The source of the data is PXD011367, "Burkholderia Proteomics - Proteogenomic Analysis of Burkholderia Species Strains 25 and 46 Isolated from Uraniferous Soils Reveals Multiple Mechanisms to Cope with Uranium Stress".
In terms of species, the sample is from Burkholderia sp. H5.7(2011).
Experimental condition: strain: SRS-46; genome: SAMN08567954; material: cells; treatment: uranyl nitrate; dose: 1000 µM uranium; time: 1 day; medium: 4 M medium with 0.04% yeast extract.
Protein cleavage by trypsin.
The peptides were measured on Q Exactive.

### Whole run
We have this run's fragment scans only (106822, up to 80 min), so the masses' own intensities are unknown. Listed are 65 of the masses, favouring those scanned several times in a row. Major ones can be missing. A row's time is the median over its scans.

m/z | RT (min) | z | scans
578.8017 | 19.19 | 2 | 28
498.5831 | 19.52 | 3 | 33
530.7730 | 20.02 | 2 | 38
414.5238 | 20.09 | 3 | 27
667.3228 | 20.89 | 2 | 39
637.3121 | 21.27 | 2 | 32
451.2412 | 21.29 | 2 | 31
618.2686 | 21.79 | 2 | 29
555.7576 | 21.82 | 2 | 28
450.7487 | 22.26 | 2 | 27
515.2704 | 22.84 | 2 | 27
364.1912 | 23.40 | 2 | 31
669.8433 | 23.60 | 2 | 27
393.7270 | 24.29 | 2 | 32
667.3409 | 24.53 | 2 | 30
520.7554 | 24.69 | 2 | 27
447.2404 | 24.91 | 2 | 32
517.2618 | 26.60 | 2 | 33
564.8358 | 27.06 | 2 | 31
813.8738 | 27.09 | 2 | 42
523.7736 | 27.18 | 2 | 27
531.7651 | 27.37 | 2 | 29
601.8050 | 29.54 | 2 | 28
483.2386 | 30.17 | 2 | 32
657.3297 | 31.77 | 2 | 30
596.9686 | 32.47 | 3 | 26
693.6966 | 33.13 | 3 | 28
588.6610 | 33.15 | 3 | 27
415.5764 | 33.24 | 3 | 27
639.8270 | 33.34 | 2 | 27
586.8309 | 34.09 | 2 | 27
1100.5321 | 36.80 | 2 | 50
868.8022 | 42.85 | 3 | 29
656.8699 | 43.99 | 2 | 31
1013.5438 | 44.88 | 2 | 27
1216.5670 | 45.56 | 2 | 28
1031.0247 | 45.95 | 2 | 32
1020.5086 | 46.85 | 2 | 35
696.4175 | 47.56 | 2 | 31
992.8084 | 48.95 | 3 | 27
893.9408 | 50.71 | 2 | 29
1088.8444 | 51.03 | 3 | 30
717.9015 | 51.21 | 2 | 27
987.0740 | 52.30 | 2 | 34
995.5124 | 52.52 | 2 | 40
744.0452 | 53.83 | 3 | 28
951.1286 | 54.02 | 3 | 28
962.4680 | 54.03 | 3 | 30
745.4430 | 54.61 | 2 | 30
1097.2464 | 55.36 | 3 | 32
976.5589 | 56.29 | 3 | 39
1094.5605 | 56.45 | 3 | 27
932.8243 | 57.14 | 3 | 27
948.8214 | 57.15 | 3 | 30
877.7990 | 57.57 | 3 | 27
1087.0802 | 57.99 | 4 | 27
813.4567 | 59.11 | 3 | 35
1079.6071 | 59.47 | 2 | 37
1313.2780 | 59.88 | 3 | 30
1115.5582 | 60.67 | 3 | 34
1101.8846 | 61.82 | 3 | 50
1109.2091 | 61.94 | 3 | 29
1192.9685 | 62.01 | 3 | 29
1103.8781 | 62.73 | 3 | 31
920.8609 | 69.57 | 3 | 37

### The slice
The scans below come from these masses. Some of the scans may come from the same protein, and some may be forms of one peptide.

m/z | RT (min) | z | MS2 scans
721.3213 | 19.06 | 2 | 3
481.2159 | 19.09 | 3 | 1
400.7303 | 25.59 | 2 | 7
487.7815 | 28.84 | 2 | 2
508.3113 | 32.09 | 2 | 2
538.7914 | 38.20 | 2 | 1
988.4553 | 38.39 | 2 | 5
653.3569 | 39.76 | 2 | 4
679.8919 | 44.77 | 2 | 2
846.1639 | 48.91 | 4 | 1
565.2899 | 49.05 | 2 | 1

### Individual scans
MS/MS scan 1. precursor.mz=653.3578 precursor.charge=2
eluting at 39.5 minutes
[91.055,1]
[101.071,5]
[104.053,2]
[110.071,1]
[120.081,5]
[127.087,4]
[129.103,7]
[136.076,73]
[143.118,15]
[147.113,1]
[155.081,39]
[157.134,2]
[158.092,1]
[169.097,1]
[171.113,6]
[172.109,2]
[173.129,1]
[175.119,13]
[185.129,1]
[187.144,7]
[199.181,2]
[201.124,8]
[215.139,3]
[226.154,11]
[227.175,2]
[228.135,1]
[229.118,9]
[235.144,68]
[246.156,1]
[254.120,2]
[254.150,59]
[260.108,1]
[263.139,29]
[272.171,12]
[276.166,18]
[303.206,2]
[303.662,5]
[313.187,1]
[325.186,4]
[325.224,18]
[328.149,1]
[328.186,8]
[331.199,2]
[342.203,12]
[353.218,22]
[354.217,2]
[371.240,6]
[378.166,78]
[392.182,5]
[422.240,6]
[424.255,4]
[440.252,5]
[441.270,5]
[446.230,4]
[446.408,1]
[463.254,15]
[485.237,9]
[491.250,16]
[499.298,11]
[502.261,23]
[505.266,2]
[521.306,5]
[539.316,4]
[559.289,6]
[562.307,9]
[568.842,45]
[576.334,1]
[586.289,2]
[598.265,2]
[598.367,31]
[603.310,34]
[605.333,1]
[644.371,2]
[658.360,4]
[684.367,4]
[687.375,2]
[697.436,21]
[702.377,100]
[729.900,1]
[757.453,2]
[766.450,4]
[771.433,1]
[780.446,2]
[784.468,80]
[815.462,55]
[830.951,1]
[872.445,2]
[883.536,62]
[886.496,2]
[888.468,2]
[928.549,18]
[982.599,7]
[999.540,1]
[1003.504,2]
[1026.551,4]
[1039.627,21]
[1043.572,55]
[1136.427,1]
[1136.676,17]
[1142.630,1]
Assignments:
- y1 +R, 175.119
- y2 +T, 276.166
- y4 +PE, 502.261
- y5 +T, 603.310
- y6 +V, 702.377
- y7 +I, 815.462
- y8 +L, 928.549
- y9 +D, 1043.572
- y10 +V, 1142.630
- b2 +YV, 263.139
- b3 +D, 378.166
- b4 +L, 491.250
- y1-17, 158.092
- y4-17, 485.237
- y5-17, 586.289
- y6-18, 684.367
- y9-17, 1026.551
- a2, 235.144
- a4, 463.254
- internal-VT-28, 173.129
- internal-LI-28, 199.181
- internal-VT, 201.124
- internal-LI, 227.175
- internal-DL, 229.118
- internal-TPE, 328.149
- internal-VDL, 328.186
- internal-DLI, 342.203
- internal-VDLI, 441.270
- imm Y, 136.076
ID: YVDLIVTPETR - 0.99
Source protein: Lysine--tRNA ligase (lysS, A0ABD4EAU2, Burkholderia ubonensis)
Another precursor seems to contribute: AVPGVVSVVQVPR [z=2] - b2 171.113, y2 272.171, b4 325.186, y3 371.240, b5 424.255, y4 499.298, y5 598.367, y6 697.436, y7 784.468, y8 883.536, y9 982.599, y10 1039.627, y11 1136.676

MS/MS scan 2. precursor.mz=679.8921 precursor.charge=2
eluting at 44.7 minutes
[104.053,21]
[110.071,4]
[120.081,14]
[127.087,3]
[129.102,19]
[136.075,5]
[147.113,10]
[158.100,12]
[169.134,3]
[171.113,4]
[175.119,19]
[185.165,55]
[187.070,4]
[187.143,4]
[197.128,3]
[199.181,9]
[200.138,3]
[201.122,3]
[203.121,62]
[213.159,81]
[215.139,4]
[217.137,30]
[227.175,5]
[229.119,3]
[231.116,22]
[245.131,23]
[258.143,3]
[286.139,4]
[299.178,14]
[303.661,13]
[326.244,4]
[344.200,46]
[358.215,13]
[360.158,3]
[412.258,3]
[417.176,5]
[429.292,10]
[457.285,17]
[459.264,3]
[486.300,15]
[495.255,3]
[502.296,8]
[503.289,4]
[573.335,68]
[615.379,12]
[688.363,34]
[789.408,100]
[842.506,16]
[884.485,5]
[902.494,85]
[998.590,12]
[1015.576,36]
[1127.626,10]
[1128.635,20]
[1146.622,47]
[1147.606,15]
Assignments:
- y1 +R, 175.119
- y4 +PTI, 486.300
- y5 +S, 573.335
- y6 +D, 688.363
- y7 +T, 789.408
- y8 +L, 902.494
- y9 +L, 1015.576
- y10 +M, 1146.622
- b2 +LV, 213.159
- b3 +M, 344.200
- b4 +L, 457.285
- y8-18, 884.485
- a2, 185.165
- a4, 429.292
- internal-LT-28, 187.143
- internal-LT-18, 197.128
- internal-LL-28, 199.181
- internal-LT, 215.139
- internal-ML-28, 217.137
- internal-LL, 227.175
- internal-ML, 245.131
- internal-SPT, 286.139
- internal-MLL, 358.215
- internal-MLLT, 459.264
- imm M, 104.053
ID: LVMLLTDSPTIR - 0.99
Source protein: Lysine--tRNA ligase (lysS, A0ABD4EAU2, Burkholderia ubonensis)
Another precursor seems to contribute: MVEGVNILANAVK [z=2] - y1 147.113, b2 231.116, b3 360.158, y5 502.296, y6 615.379, y8 842.506

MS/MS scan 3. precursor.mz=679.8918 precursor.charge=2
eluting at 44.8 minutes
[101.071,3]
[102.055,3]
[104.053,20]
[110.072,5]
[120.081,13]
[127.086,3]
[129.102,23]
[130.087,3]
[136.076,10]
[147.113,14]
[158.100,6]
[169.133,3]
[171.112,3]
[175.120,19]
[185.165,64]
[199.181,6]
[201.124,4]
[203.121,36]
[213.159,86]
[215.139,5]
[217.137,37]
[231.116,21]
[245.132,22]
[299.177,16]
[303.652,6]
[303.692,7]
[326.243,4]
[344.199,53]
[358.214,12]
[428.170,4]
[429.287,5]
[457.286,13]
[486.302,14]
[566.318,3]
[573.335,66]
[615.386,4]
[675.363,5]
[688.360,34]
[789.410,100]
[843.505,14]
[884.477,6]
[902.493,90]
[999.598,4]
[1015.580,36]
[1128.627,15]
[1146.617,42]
Same precursor as scan 2 and at about the same time. Recurring here: that scan's y1, y4, y5, y6, y7, y8, y9 and y10.
Assignments:
- y1 +R, 175.120
- y4 +PTI, 486.302
- y5 +S, 573.335
- y6 +D, 688.360
- y7 +T, 789.410
- y8 +L, 902.493
- y9 +L, 1015.580
- y10 +M, 1146.617
- b2 +LV, 213.159
- b3 +M, 344.199
- b4 +L, 457.286
- y8-18, 884.477
- a2, 185.165
- a4, 429.287
- internal-VM-28, 203.121
- internal-LT, 215.139
- internal-ML-28, 217.137
- internal-VM, 231.116
- internal-ML, 245.132
- internal-MLL, 358.214
- imm M, 104.053
ID: LVMLLTDSPTIR - 0.99
Source protein: Lysine--tRNA ligase (lysS, A0ABD4EAU2, Burkholderia ubonensis)

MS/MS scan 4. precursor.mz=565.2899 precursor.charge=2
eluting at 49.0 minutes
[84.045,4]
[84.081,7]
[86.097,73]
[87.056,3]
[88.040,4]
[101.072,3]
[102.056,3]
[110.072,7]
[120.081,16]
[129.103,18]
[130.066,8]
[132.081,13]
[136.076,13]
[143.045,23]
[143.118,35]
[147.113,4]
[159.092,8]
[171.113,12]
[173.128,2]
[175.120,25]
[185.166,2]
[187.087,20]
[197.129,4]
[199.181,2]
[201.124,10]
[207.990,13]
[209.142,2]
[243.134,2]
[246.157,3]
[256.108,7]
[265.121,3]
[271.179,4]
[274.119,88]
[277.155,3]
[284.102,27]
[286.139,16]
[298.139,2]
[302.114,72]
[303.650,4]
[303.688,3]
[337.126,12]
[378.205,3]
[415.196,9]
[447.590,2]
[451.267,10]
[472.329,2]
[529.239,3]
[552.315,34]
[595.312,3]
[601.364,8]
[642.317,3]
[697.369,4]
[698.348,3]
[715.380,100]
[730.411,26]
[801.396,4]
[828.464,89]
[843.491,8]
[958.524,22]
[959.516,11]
Assignments:
- y1 +R, 175.120
- y3 +YL, 451.267
- y4 +T, 552.315
- y5 +Y, 715.380
- y6 +L, 828.464
- b2 +DW, 302.114
- b3 +L, 415.196
- y2-17, 271.179
- y5-18, 697.369
- y5-17, 698.348
- b2-18, 284.102
- a1, 88.040
- a2, 274.119
- internal-YT, 265.121
- internal-LY, 277.155
- internal-LYT, 378.205
- imm L/I, 86.097
- imm Y, 136.076
- imm W, 159.092
ID: DWLYTYLR - 0.99
Source protein: Cytochrome C1 family protein (DM43_6191, A0AA89CGN8, Burkholderia cepacia)
Another precursor seems to contribute: GIDIEELLAR [z=2] - b2 171.113, y2 246.157, b3 286.139, y4 472.329, y5 601.364, y6 730.411, y7 843.491, y8 958.524

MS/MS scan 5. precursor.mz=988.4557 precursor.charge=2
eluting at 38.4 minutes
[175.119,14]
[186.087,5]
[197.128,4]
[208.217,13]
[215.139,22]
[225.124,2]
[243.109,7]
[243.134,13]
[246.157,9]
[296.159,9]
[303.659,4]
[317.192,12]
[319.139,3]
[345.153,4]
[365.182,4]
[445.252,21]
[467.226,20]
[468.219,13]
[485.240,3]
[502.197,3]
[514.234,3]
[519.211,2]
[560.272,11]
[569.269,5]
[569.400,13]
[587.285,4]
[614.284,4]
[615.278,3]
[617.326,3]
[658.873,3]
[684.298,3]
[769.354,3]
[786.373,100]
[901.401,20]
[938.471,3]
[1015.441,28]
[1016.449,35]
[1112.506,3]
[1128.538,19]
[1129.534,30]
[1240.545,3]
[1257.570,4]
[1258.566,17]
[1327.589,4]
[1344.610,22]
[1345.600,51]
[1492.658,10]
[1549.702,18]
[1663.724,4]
Assignments:
- y1 +R, 175.119
- y2 +A, 246.157
- y3 +A, 317.192
- y4 +Q, 445.252
- y5 +D, 560.272
- y7 +PE, 786.373
- y8 +D, 901.401
- y9 +N, 1015.441
- y10 +L, 1128.538
- y11 +E, 1257.570
- y12 +S, 1344.610
- b2 +EI, 243.134
- b5 +ANG, 485.240
- y7-17, 769.354
- y11-17, 1240.545
- y12-17, 1327.589
- b2-18, 225.124
- b3-18, 296.159
- b5-18, 467.226
- b6-17, 615.278
- a2, 215.139
- internal-AN, 186.087
- internal-ANG, 243.109
- internal-NGF, 319.139
- y9 isotope, 1016.449
ID: EIANGFSELNDPEDQAAR - 0.99
Source protein: Lysine--tRNA ligase (lysS, A0ABD4EAU2, Burkholderia ubonensis)

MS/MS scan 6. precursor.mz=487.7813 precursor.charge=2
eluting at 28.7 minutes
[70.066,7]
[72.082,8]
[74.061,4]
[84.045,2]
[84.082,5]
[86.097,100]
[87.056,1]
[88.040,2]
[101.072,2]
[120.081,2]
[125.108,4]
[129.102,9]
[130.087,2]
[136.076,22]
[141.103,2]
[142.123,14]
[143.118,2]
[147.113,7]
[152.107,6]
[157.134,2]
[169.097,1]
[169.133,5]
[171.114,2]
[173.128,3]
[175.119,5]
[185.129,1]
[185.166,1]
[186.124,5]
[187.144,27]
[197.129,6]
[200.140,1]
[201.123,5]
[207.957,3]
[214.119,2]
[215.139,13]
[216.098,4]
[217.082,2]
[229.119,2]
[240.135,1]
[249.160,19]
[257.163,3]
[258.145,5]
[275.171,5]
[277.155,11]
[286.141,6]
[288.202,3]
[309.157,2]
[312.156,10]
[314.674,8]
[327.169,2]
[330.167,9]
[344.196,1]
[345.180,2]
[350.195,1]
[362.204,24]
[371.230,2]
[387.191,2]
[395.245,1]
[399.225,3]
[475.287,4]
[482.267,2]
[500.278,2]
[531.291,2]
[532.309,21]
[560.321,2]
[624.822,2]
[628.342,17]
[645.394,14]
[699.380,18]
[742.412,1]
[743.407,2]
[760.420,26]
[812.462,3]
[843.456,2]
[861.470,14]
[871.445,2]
Assignments:
- y1 +K, 147.113
- y2 +Q, 275.171
- y3 +S, 362.204
- y4 +I, 475.287
- y5 +G, 532.309
- y6 +L, 645.394
- y7 +D, 760.420
- y8 +T, 861.470
- b2 +LT, 215.139
- b3 +D, 330.167
- y1-18, 129.102
- y1-17, 130.087
- y2-18, 257.163
- y2-17, 258.145
- y3-18, 344.196
- y3-17, 345.180
- y7-18, 742.412
- y8-18, 843.456
- b2-18, 197.129
- b3-18, 312.156
- a2, 187.144
- internal-LG-28, 143.118
- internal-LG, 171.114
- internal-IS-28, 173.128
- internal-IS, 201.123
- internal-SQ, 216.098
- internal-TD, 217.082
- internal-DL, 229.119
- internal-DLG, 286.141
- internal-LGIS, 371.230
- internal-TDLG, 387.191
- internal-DLGI, 399.225
- imm T, 74.061
- imm Q-17, 84.045
- imm K-17, 84.082
- imm L/I, 86.097
- imm D, 88.040
- imm Q, 101.072
ID: LTDLGISQK - 0.99
Source protein: Cytochrome C1 family protein (DM43_6191, A0AA89CGN8, Burkholderia cepacia)

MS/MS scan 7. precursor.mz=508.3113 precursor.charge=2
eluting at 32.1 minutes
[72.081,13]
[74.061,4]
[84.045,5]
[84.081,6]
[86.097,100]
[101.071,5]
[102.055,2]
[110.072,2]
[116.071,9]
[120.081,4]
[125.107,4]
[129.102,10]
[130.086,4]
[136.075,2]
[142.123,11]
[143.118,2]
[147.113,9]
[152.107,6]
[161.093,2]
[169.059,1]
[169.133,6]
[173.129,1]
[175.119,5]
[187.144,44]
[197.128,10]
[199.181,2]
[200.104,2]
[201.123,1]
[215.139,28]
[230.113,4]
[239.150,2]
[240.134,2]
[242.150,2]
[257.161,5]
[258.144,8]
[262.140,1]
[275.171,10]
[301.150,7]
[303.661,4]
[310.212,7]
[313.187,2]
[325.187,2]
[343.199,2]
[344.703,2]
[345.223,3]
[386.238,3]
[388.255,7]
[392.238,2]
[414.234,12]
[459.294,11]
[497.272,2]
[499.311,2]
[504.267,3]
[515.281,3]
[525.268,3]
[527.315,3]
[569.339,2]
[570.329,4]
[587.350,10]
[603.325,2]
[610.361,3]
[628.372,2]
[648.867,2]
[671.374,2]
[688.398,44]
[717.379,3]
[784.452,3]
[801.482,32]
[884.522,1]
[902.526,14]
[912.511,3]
Assignments:
- y1 +K, 147.113
- y2 +Q, 275.171
- y3 +I, 388.255
- y4 +A, 459.294
- y5 +Q, 587.350
- y6 +T, 688.398
- y6^2, 344.703
- y7 +I, 801.482
- y8 +T, 902.526
- b2 +LT, 215.139
- b6, 628.372
- y1-18, 129.102
- y1-17, 130.086
- y2-18, 257.161
- y2-17, 258.144
- y5-17, 570.329
- y6-17, 671.374
- y7-17, 784.452
- y7-18^2, 392.238
- y8-18, 884.522
- b2-18, 197.128
- b3-18, 310.212
- b6-18, 610.361
- a2, 187.144
- precursor-18^2, 499.311
- internal-QA, 200.104
- internal-TQ, 230.113
- internal-IQ, 242.150
- internal-TQA, 301.150
- internal-QAI, 313.187
- internal-ITQ-18, 325.187
- internal-ITQ, 343.199
- internal-ITQA, 414.234
- imm T, 74.061
- imm Q-17, 84.045
- imm K-17, 84.081
- imm L/I, 86.097
- imm Q, 101.071
ID: LTITQAIQK - 0.99
Source protein: Lysine--tRNA ligase (lysS, A0ABD4EAU2, Burkholderia ubonensis)

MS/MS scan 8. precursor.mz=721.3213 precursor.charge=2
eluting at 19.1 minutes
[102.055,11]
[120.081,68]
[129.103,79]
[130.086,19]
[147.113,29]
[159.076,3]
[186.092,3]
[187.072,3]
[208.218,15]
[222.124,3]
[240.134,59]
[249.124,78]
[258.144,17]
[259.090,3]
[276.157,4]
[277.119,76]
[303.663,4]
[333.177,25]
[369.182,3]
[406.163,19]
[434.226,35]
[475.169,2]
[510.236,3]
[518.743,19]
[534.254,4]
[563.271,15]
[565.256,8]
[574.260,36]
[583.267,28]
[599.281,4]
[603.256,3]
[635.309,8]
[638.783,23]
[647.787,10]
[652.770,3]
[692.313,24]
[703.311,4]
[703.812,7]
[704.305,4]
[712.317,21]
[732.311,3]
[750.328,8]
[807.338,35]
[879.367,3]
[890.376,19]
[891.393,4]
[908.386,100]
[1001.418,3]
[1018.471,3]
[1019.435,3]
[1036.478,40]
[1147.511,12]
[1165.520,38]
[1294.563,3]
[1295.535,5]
Assignments:
- y1 +K, 147.113
- y2 +E, 276.157
- y3 +G, 333.177
- y4 +T, 434.226
- y5 +E, 563.271
- y6 +E, 692.313
- y7 +D, 807.338
- y8 +T, 908.386
- y9 +K, 1036.478
- y9^2, 518.743
- y10 +E, 1165.520
- y10^2, 583.267
- y11 +E, 1294.563
- y11^2, 647.787
- b2 +FE, 277.119
- b3 +E, 406.163
- b4 +K, 534.254
- b5 +T, 635.309
- b6 +D, 750.328
- b7 +E, 879.367
- b11, 1295.535
- y1-18, 129.103
- y1-17, 130.086
- y2-18, 258.144
- y8-18, 890.376
- y9-18, 1018.471
- y9-17^2, 510.236
- y10-18, 1147.511
- y10-18^2, 574.260
- y11-18^2, 638.783
- b6-18, 732.311
- a2, 249.124
- precursor-18^2, 712.317
- internal-TG, 159.076
- internal-GE, 187.072
- internal-EE, 259.090
- internal-TDEE, 475.169
- imm E, 102.055
- imm F, 120.081
ID: FEEKTDEETGEK - 0.99
Source protein: a variant or close relative of Cytochrome C1 family protein (DM43_6191, A0AA89CGN8, Burkholderia cepacia)

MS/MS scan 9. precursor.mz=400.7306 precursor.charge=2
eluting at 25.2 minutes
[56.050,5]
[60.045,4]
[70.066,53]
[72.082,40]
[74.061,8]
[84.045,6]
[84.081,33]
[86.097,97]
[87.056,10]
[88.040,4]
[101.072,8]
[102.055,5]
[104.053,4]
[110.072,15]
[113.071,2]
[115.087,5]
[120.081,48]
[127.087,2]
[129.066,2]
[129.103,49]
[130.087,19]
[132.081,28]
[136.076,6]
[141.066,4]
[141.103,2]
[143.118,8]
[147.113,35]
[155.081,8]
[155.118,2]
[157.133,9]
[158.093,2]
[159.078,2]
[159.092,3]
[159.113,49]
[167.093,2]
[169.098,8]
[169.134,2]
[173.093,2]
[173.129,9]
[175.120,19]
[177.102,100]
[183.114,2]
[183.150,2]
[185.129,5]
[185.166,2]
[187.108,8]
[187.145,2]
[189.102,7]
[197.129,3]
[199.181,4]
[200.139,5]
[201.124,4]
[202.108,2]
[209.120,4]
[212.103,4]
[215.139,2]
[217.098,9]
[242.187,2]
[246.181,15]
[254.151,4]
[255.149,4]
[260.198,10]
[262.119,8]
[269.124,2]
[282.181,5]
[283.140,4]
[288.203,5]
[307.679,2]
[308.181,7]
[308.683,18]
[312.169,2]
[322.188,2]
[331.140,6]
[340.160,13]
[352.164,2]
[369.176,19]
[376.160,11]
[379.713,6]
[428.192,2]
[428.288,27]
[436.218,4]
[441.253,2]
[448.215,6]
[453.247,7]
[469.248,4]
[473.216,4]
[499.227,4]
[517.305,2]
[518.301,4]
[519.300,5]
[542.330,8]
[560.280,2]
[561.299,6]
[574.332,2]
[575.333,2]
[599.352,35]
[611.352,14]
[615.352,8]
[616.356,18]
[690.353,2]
Assignments: none made
ID: not identified

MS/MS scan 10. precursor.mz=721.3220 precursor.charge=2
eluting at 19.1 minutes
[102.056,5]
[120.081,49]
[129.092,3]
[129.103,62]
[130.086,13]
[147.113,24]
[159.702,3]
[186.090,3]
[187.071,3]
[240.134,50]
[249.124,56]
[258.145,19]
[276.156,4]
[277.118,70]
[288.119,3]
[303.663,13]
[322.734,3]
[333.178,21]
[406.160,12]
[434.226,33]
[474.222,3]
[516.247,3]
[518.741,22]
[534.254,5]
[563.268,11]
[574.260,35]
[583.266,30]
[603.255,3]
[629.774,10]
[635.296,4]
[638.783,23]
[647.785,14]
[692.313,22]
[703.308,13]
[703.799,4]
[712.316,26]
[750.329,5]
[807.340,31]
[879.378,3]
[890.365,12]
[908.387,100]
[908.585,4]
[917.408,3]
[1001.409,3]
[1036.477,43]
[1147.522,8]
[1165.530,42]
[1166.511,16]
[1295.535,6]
Same precursor as scan 8 and at about the same time. Shared peaks include scan 8's y6, y7, y8, y9, y9^2, y10, y10^2 and y11^2.
Assignments:
- y1 +K, 147.113
- y2 +E, 276.156
- y3 +G, 333.178
- y4 +T, 434.226
- y5 +E, 563.268
- y6 +E, 692.313
- y7 +D, 807.340
- y8 +T, 908.387
- y9 +K, 1036.477
- y9^2, 518.741
- y10 +E, 1165.530
- y10^2, 583.266
- y11^2 +E, 647.785
- b2 +FE, 277.118
- b3 +E, 406.160
- b4 +K, 534.254
- b5 +T, 635.296
- b6 +D, 750.329
- b7 +E, 879.378
- b11, 1295.535
- y1-18, 129.103
- y1-17, 130.086
- y2-18, 258.145
- y8-18, 890.365
- y10-18, 1147.522
- y10-18^2, 574.260
- y11-18^2, 638.783
- b4-18, 516.247
- a2, 249.124
- precursor-18^2, 712.316
- internal-GE, 187.071
- internal-ETG, 288.119
- internal-EKTD, 474.222
- imm E, 102.056
- imm F, 120.081
ID: FEEKTDEETGEK - 0.99
Source protein: a variant or close relative of Cytochrome C1 family protein (DM43_6191, A0AA89CGN8, Burkholderia cepacia)

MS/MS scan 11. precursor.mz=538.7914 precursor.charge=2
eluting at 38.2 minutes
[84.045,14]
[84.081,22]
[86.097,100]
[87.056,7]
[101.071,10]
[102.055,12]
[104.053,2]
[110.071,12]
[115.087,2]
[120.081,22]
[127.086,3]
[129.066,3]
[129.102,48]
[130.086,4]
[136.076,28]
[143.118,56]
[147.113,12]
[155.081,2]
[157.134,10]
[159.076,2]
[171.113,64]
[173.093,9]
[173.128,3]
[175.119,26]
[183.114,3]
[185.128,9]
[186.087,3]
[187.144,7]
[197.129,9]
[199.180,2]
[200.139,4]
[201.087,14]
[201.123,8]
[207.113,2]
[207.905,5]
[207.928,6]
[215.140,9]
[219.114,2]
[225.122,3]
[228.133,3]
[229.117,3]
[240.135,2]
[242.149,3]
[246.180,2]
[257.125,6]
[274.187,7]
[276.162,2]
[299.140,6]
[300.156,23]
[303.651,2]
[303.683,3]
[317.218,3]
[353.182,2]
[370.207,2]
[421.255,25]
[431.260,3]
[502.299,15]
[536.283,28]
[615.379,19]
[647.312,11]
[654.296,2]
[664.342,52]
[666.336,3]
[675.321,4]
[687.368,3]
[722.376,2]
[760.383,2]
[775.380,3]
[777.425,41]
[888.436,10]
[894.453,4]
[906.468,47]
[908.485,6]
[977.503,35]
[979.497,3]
Assignments:
- y1 +R, 175.119
- y2 +V, 274.187
- y3 +F, 421.255
- y4 +D, 536.283
- y5 +Q, 664.342
- y6 +L, 777.425
- y7 +E, 906.468
- y8 +A, 977.503
- b2 +VA, 171.113
- b3 +E, 300.156
- y5-17, 647.312
- a2, 143.118
- internal-AE-28, 173.093
- internal-AE, 201.087
- internal-LQ, 242.149
- imm E-18, 84.045
- imm L/I, 86.097
- imm Q, 101.071
- imm E, 102.055
- imm F, 120.081
ID: VAELQDFVR - 0.99
Source protein: Probable ATP-binding protein YbiT (WJ35_03305, A0A1B4LAJ8, Burkholderia ubonensis)

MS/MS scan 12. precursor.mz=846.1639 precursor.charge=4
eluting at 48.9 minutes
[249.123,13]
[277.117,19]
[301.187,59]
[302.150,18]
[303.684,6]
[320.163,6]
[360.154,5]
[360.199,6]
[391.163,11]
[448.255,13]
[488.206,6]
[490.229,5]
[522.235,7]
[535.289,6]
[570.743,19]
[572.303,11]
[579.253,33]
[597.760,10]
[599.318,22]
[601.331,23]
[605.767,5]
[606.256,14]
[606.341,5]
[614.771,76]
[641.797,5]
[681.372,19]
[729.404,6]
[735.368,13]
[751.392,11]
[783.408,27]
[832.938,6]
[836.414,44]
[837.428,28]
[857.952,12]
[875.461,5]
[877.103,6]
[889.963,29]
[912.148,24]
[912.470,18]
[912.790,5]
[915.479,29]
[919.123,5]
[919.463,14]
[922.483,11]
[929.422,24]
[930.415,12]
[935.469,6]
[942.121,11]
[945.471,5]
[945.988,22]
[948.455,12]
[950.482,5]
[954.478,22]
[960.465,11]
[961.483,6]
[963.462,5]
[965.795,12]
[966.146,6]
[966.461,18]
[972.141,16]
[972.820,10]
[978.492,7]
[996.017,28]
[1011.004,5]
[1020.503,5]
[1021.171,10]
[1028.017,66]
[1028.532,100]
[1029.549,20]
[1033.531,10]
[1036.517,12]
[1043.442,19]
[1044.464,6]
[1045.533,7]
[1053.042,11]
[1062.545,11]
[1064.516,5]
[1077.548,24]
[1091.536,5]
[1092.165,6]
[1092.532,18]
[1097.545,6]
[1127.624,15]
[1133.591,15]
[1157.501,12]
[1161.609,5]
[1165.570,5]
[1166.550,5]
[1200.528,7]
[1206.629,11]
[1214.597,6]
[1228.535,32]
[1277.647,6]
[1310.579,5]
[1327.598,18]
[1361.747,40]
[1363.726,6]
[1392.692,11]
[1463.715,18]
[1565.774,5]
Assignments:
- y3 +GQR, 360.199
- y5 +LQ, 601.331
- y6 +Q, 729.404
- y7 +W, 915.479
- y9 +VL, 1127.624
- y11 +PH, 1361.747
- y11^2, 681.372
- y13 +GM(ox), 1565.774
- y13^2, 783.408
- y14^2 +V, 832.938
- y15^2 +N, 889.963
- y16^2 +E, 954.478
- y17^2 +F, 1028.017
- y18^2 +V, 1077.548
- b4, 488.206
- b8, 929.422
- b9 +N, 1043.442
- b9^2, 522.235
- b10 +N, 1157.501
- b10^2, 579.253
- b11 +A, 1228.535
- b11^2, 614.771
- b12 +V, 1327.598
- y16-64^2, 922.483
- y16-18^2, 945.471
- y17-64^2, 996.017
- b10-17^2, 570.743
- b11-18^2, 605.767
- b11-17^2, 606.256
- b12-17, 1310.579
- internal-FEN, 391.163
- internal-VFEN, 490.229
ID: DDTRPTGWNNAVFENVGM(ox)PHVLWQLQGQR - 0.99
Source protein: Cytochrome C1 family protein (DM43_6191, A0AA89CGN8, Burkholderia cepacia)

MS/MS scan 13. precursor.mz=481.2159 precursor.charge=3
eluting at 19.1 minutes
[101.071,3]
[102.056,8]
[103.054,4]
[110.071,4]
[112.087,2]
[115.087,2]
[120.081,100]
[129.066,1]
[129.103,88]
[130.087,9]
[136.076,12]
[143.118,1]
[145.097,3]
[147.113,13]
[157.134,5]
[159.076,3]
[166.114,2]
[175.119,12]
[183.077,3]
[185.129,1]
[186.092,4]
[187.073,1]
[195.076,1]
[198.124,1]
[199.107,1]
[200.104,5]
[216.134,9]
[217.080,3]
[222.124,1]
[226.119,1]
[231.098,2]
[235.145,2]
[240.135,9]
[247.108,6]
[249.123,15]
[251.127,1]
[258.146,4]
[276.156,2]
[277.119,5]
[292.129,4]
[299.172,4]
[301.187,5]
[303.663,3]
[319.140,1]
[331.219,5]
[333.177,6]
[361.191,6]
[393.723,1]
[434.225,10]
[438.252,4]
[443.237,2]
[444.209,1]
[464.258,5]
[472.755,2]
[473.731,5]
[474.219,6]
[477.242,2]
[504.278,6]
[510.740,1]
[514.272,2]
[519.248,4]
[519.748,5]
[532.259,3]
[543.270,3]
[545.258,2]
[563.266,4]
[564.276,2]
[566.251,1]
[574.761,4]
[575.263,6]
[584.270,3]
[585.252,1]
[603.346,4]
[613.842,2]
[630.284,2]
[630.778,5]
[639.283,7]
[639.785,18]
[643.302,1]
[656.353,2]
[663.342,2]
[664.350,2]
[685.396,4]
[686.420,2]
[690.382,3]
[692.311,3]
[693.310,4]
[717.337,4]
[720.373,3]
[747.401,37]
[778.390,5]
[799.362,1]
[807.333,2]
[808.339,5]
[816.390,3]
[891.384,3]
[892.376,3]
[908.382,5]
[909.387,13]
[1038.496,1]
The same neutral mass as scan 8, in a different charge state and at about the same time. Recurring here: scan 8's y1, y2, y3, y4, y5, y6, y7 and y8.
Assignments:
- y1 +K, 147.113
- y2 +E, 276.156
- y3 +G, 333.177
- y4 +T, 434.225
- y5 +E, 563.266
- y6 +E, 692.311
- y7 +D, 807.333
- y8 +T, 908.382
- b2 +FE, 277.119
- y1-18, 129.103
- y1-17, 130.087
- y2-18, 258.146
- y5-18, 545.258
- a2, 249.123
- internal-EKTD, 474.219
- imm E, 102.056
- imm F, 120.081
ID: FEEKTDEETGEK - 0.99
Source protein: a variant or close relative of Cytochrome C1 family protein (DM43_6191, A0AA89CGN8, Burkholderia cepacia)
Another precursor seems to contribute: SKGSVTLDR [z=2] - y1 175.119, b2 216.134, y4 504.278, y5 603.346, y6 690.382, y7 747.401

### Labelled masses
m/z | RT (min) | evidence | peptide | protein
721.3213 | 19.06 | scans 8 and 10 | FEEKTDEETGEK | a variant or close relative of Cytochrome C1 family protein (A0AA89CGN8)
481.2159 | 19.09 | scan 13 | FEEKTDEETGEK | a variant or close relative of Cytochrome C1 family protein (A0AA89CGN8)
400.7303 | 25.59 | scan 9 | not assigned | -
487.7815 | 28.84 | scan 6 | LTDLGISQK | Cytochrome C1 family protein (A0AA89CGN8)
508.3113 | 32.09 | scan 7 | LTITQAIQK | lysS
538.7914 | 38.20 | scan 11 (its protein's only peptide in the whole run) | VAELQDFVR | Probable ATP-binding protein YbiT (A0A1B4LAJ8) (rests on one peptide)
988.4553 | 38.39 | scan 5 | EIANGFSELNDPEDQAAR | lysS
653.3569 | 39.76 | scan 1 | YVDLIVTPETR | lysS
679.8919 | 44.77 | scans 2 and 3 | LVMLLTDSPTIR | lysS
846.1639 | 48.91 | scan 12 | DDTRPTGWNNAVFENVGM(ox)PHVLWQLQGQR | Cytochrome C1 family protein (A0AA89CGN8)
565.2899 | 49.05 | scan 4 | DWLYTYLR | Cytochrome C1 family protein (A0AA89CGN8)

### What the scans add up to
- Scans 1, 2, 3, 5 and 7: 4 peptides of Lysine--tRNA ligase (lysS, A0ABD4EAU2, Burkholderia ubonensis). These scans cover residues 170-180, 326-334, 425-442 and 485-496 of its 508 residues.
- Scans 4, 6, 8, 10, 12 and 13: 4 peptides of Cytochrome C1 family protein (DM43_6191, A0AA89CGN8, Burkholderia cepacia) or of its close relatives.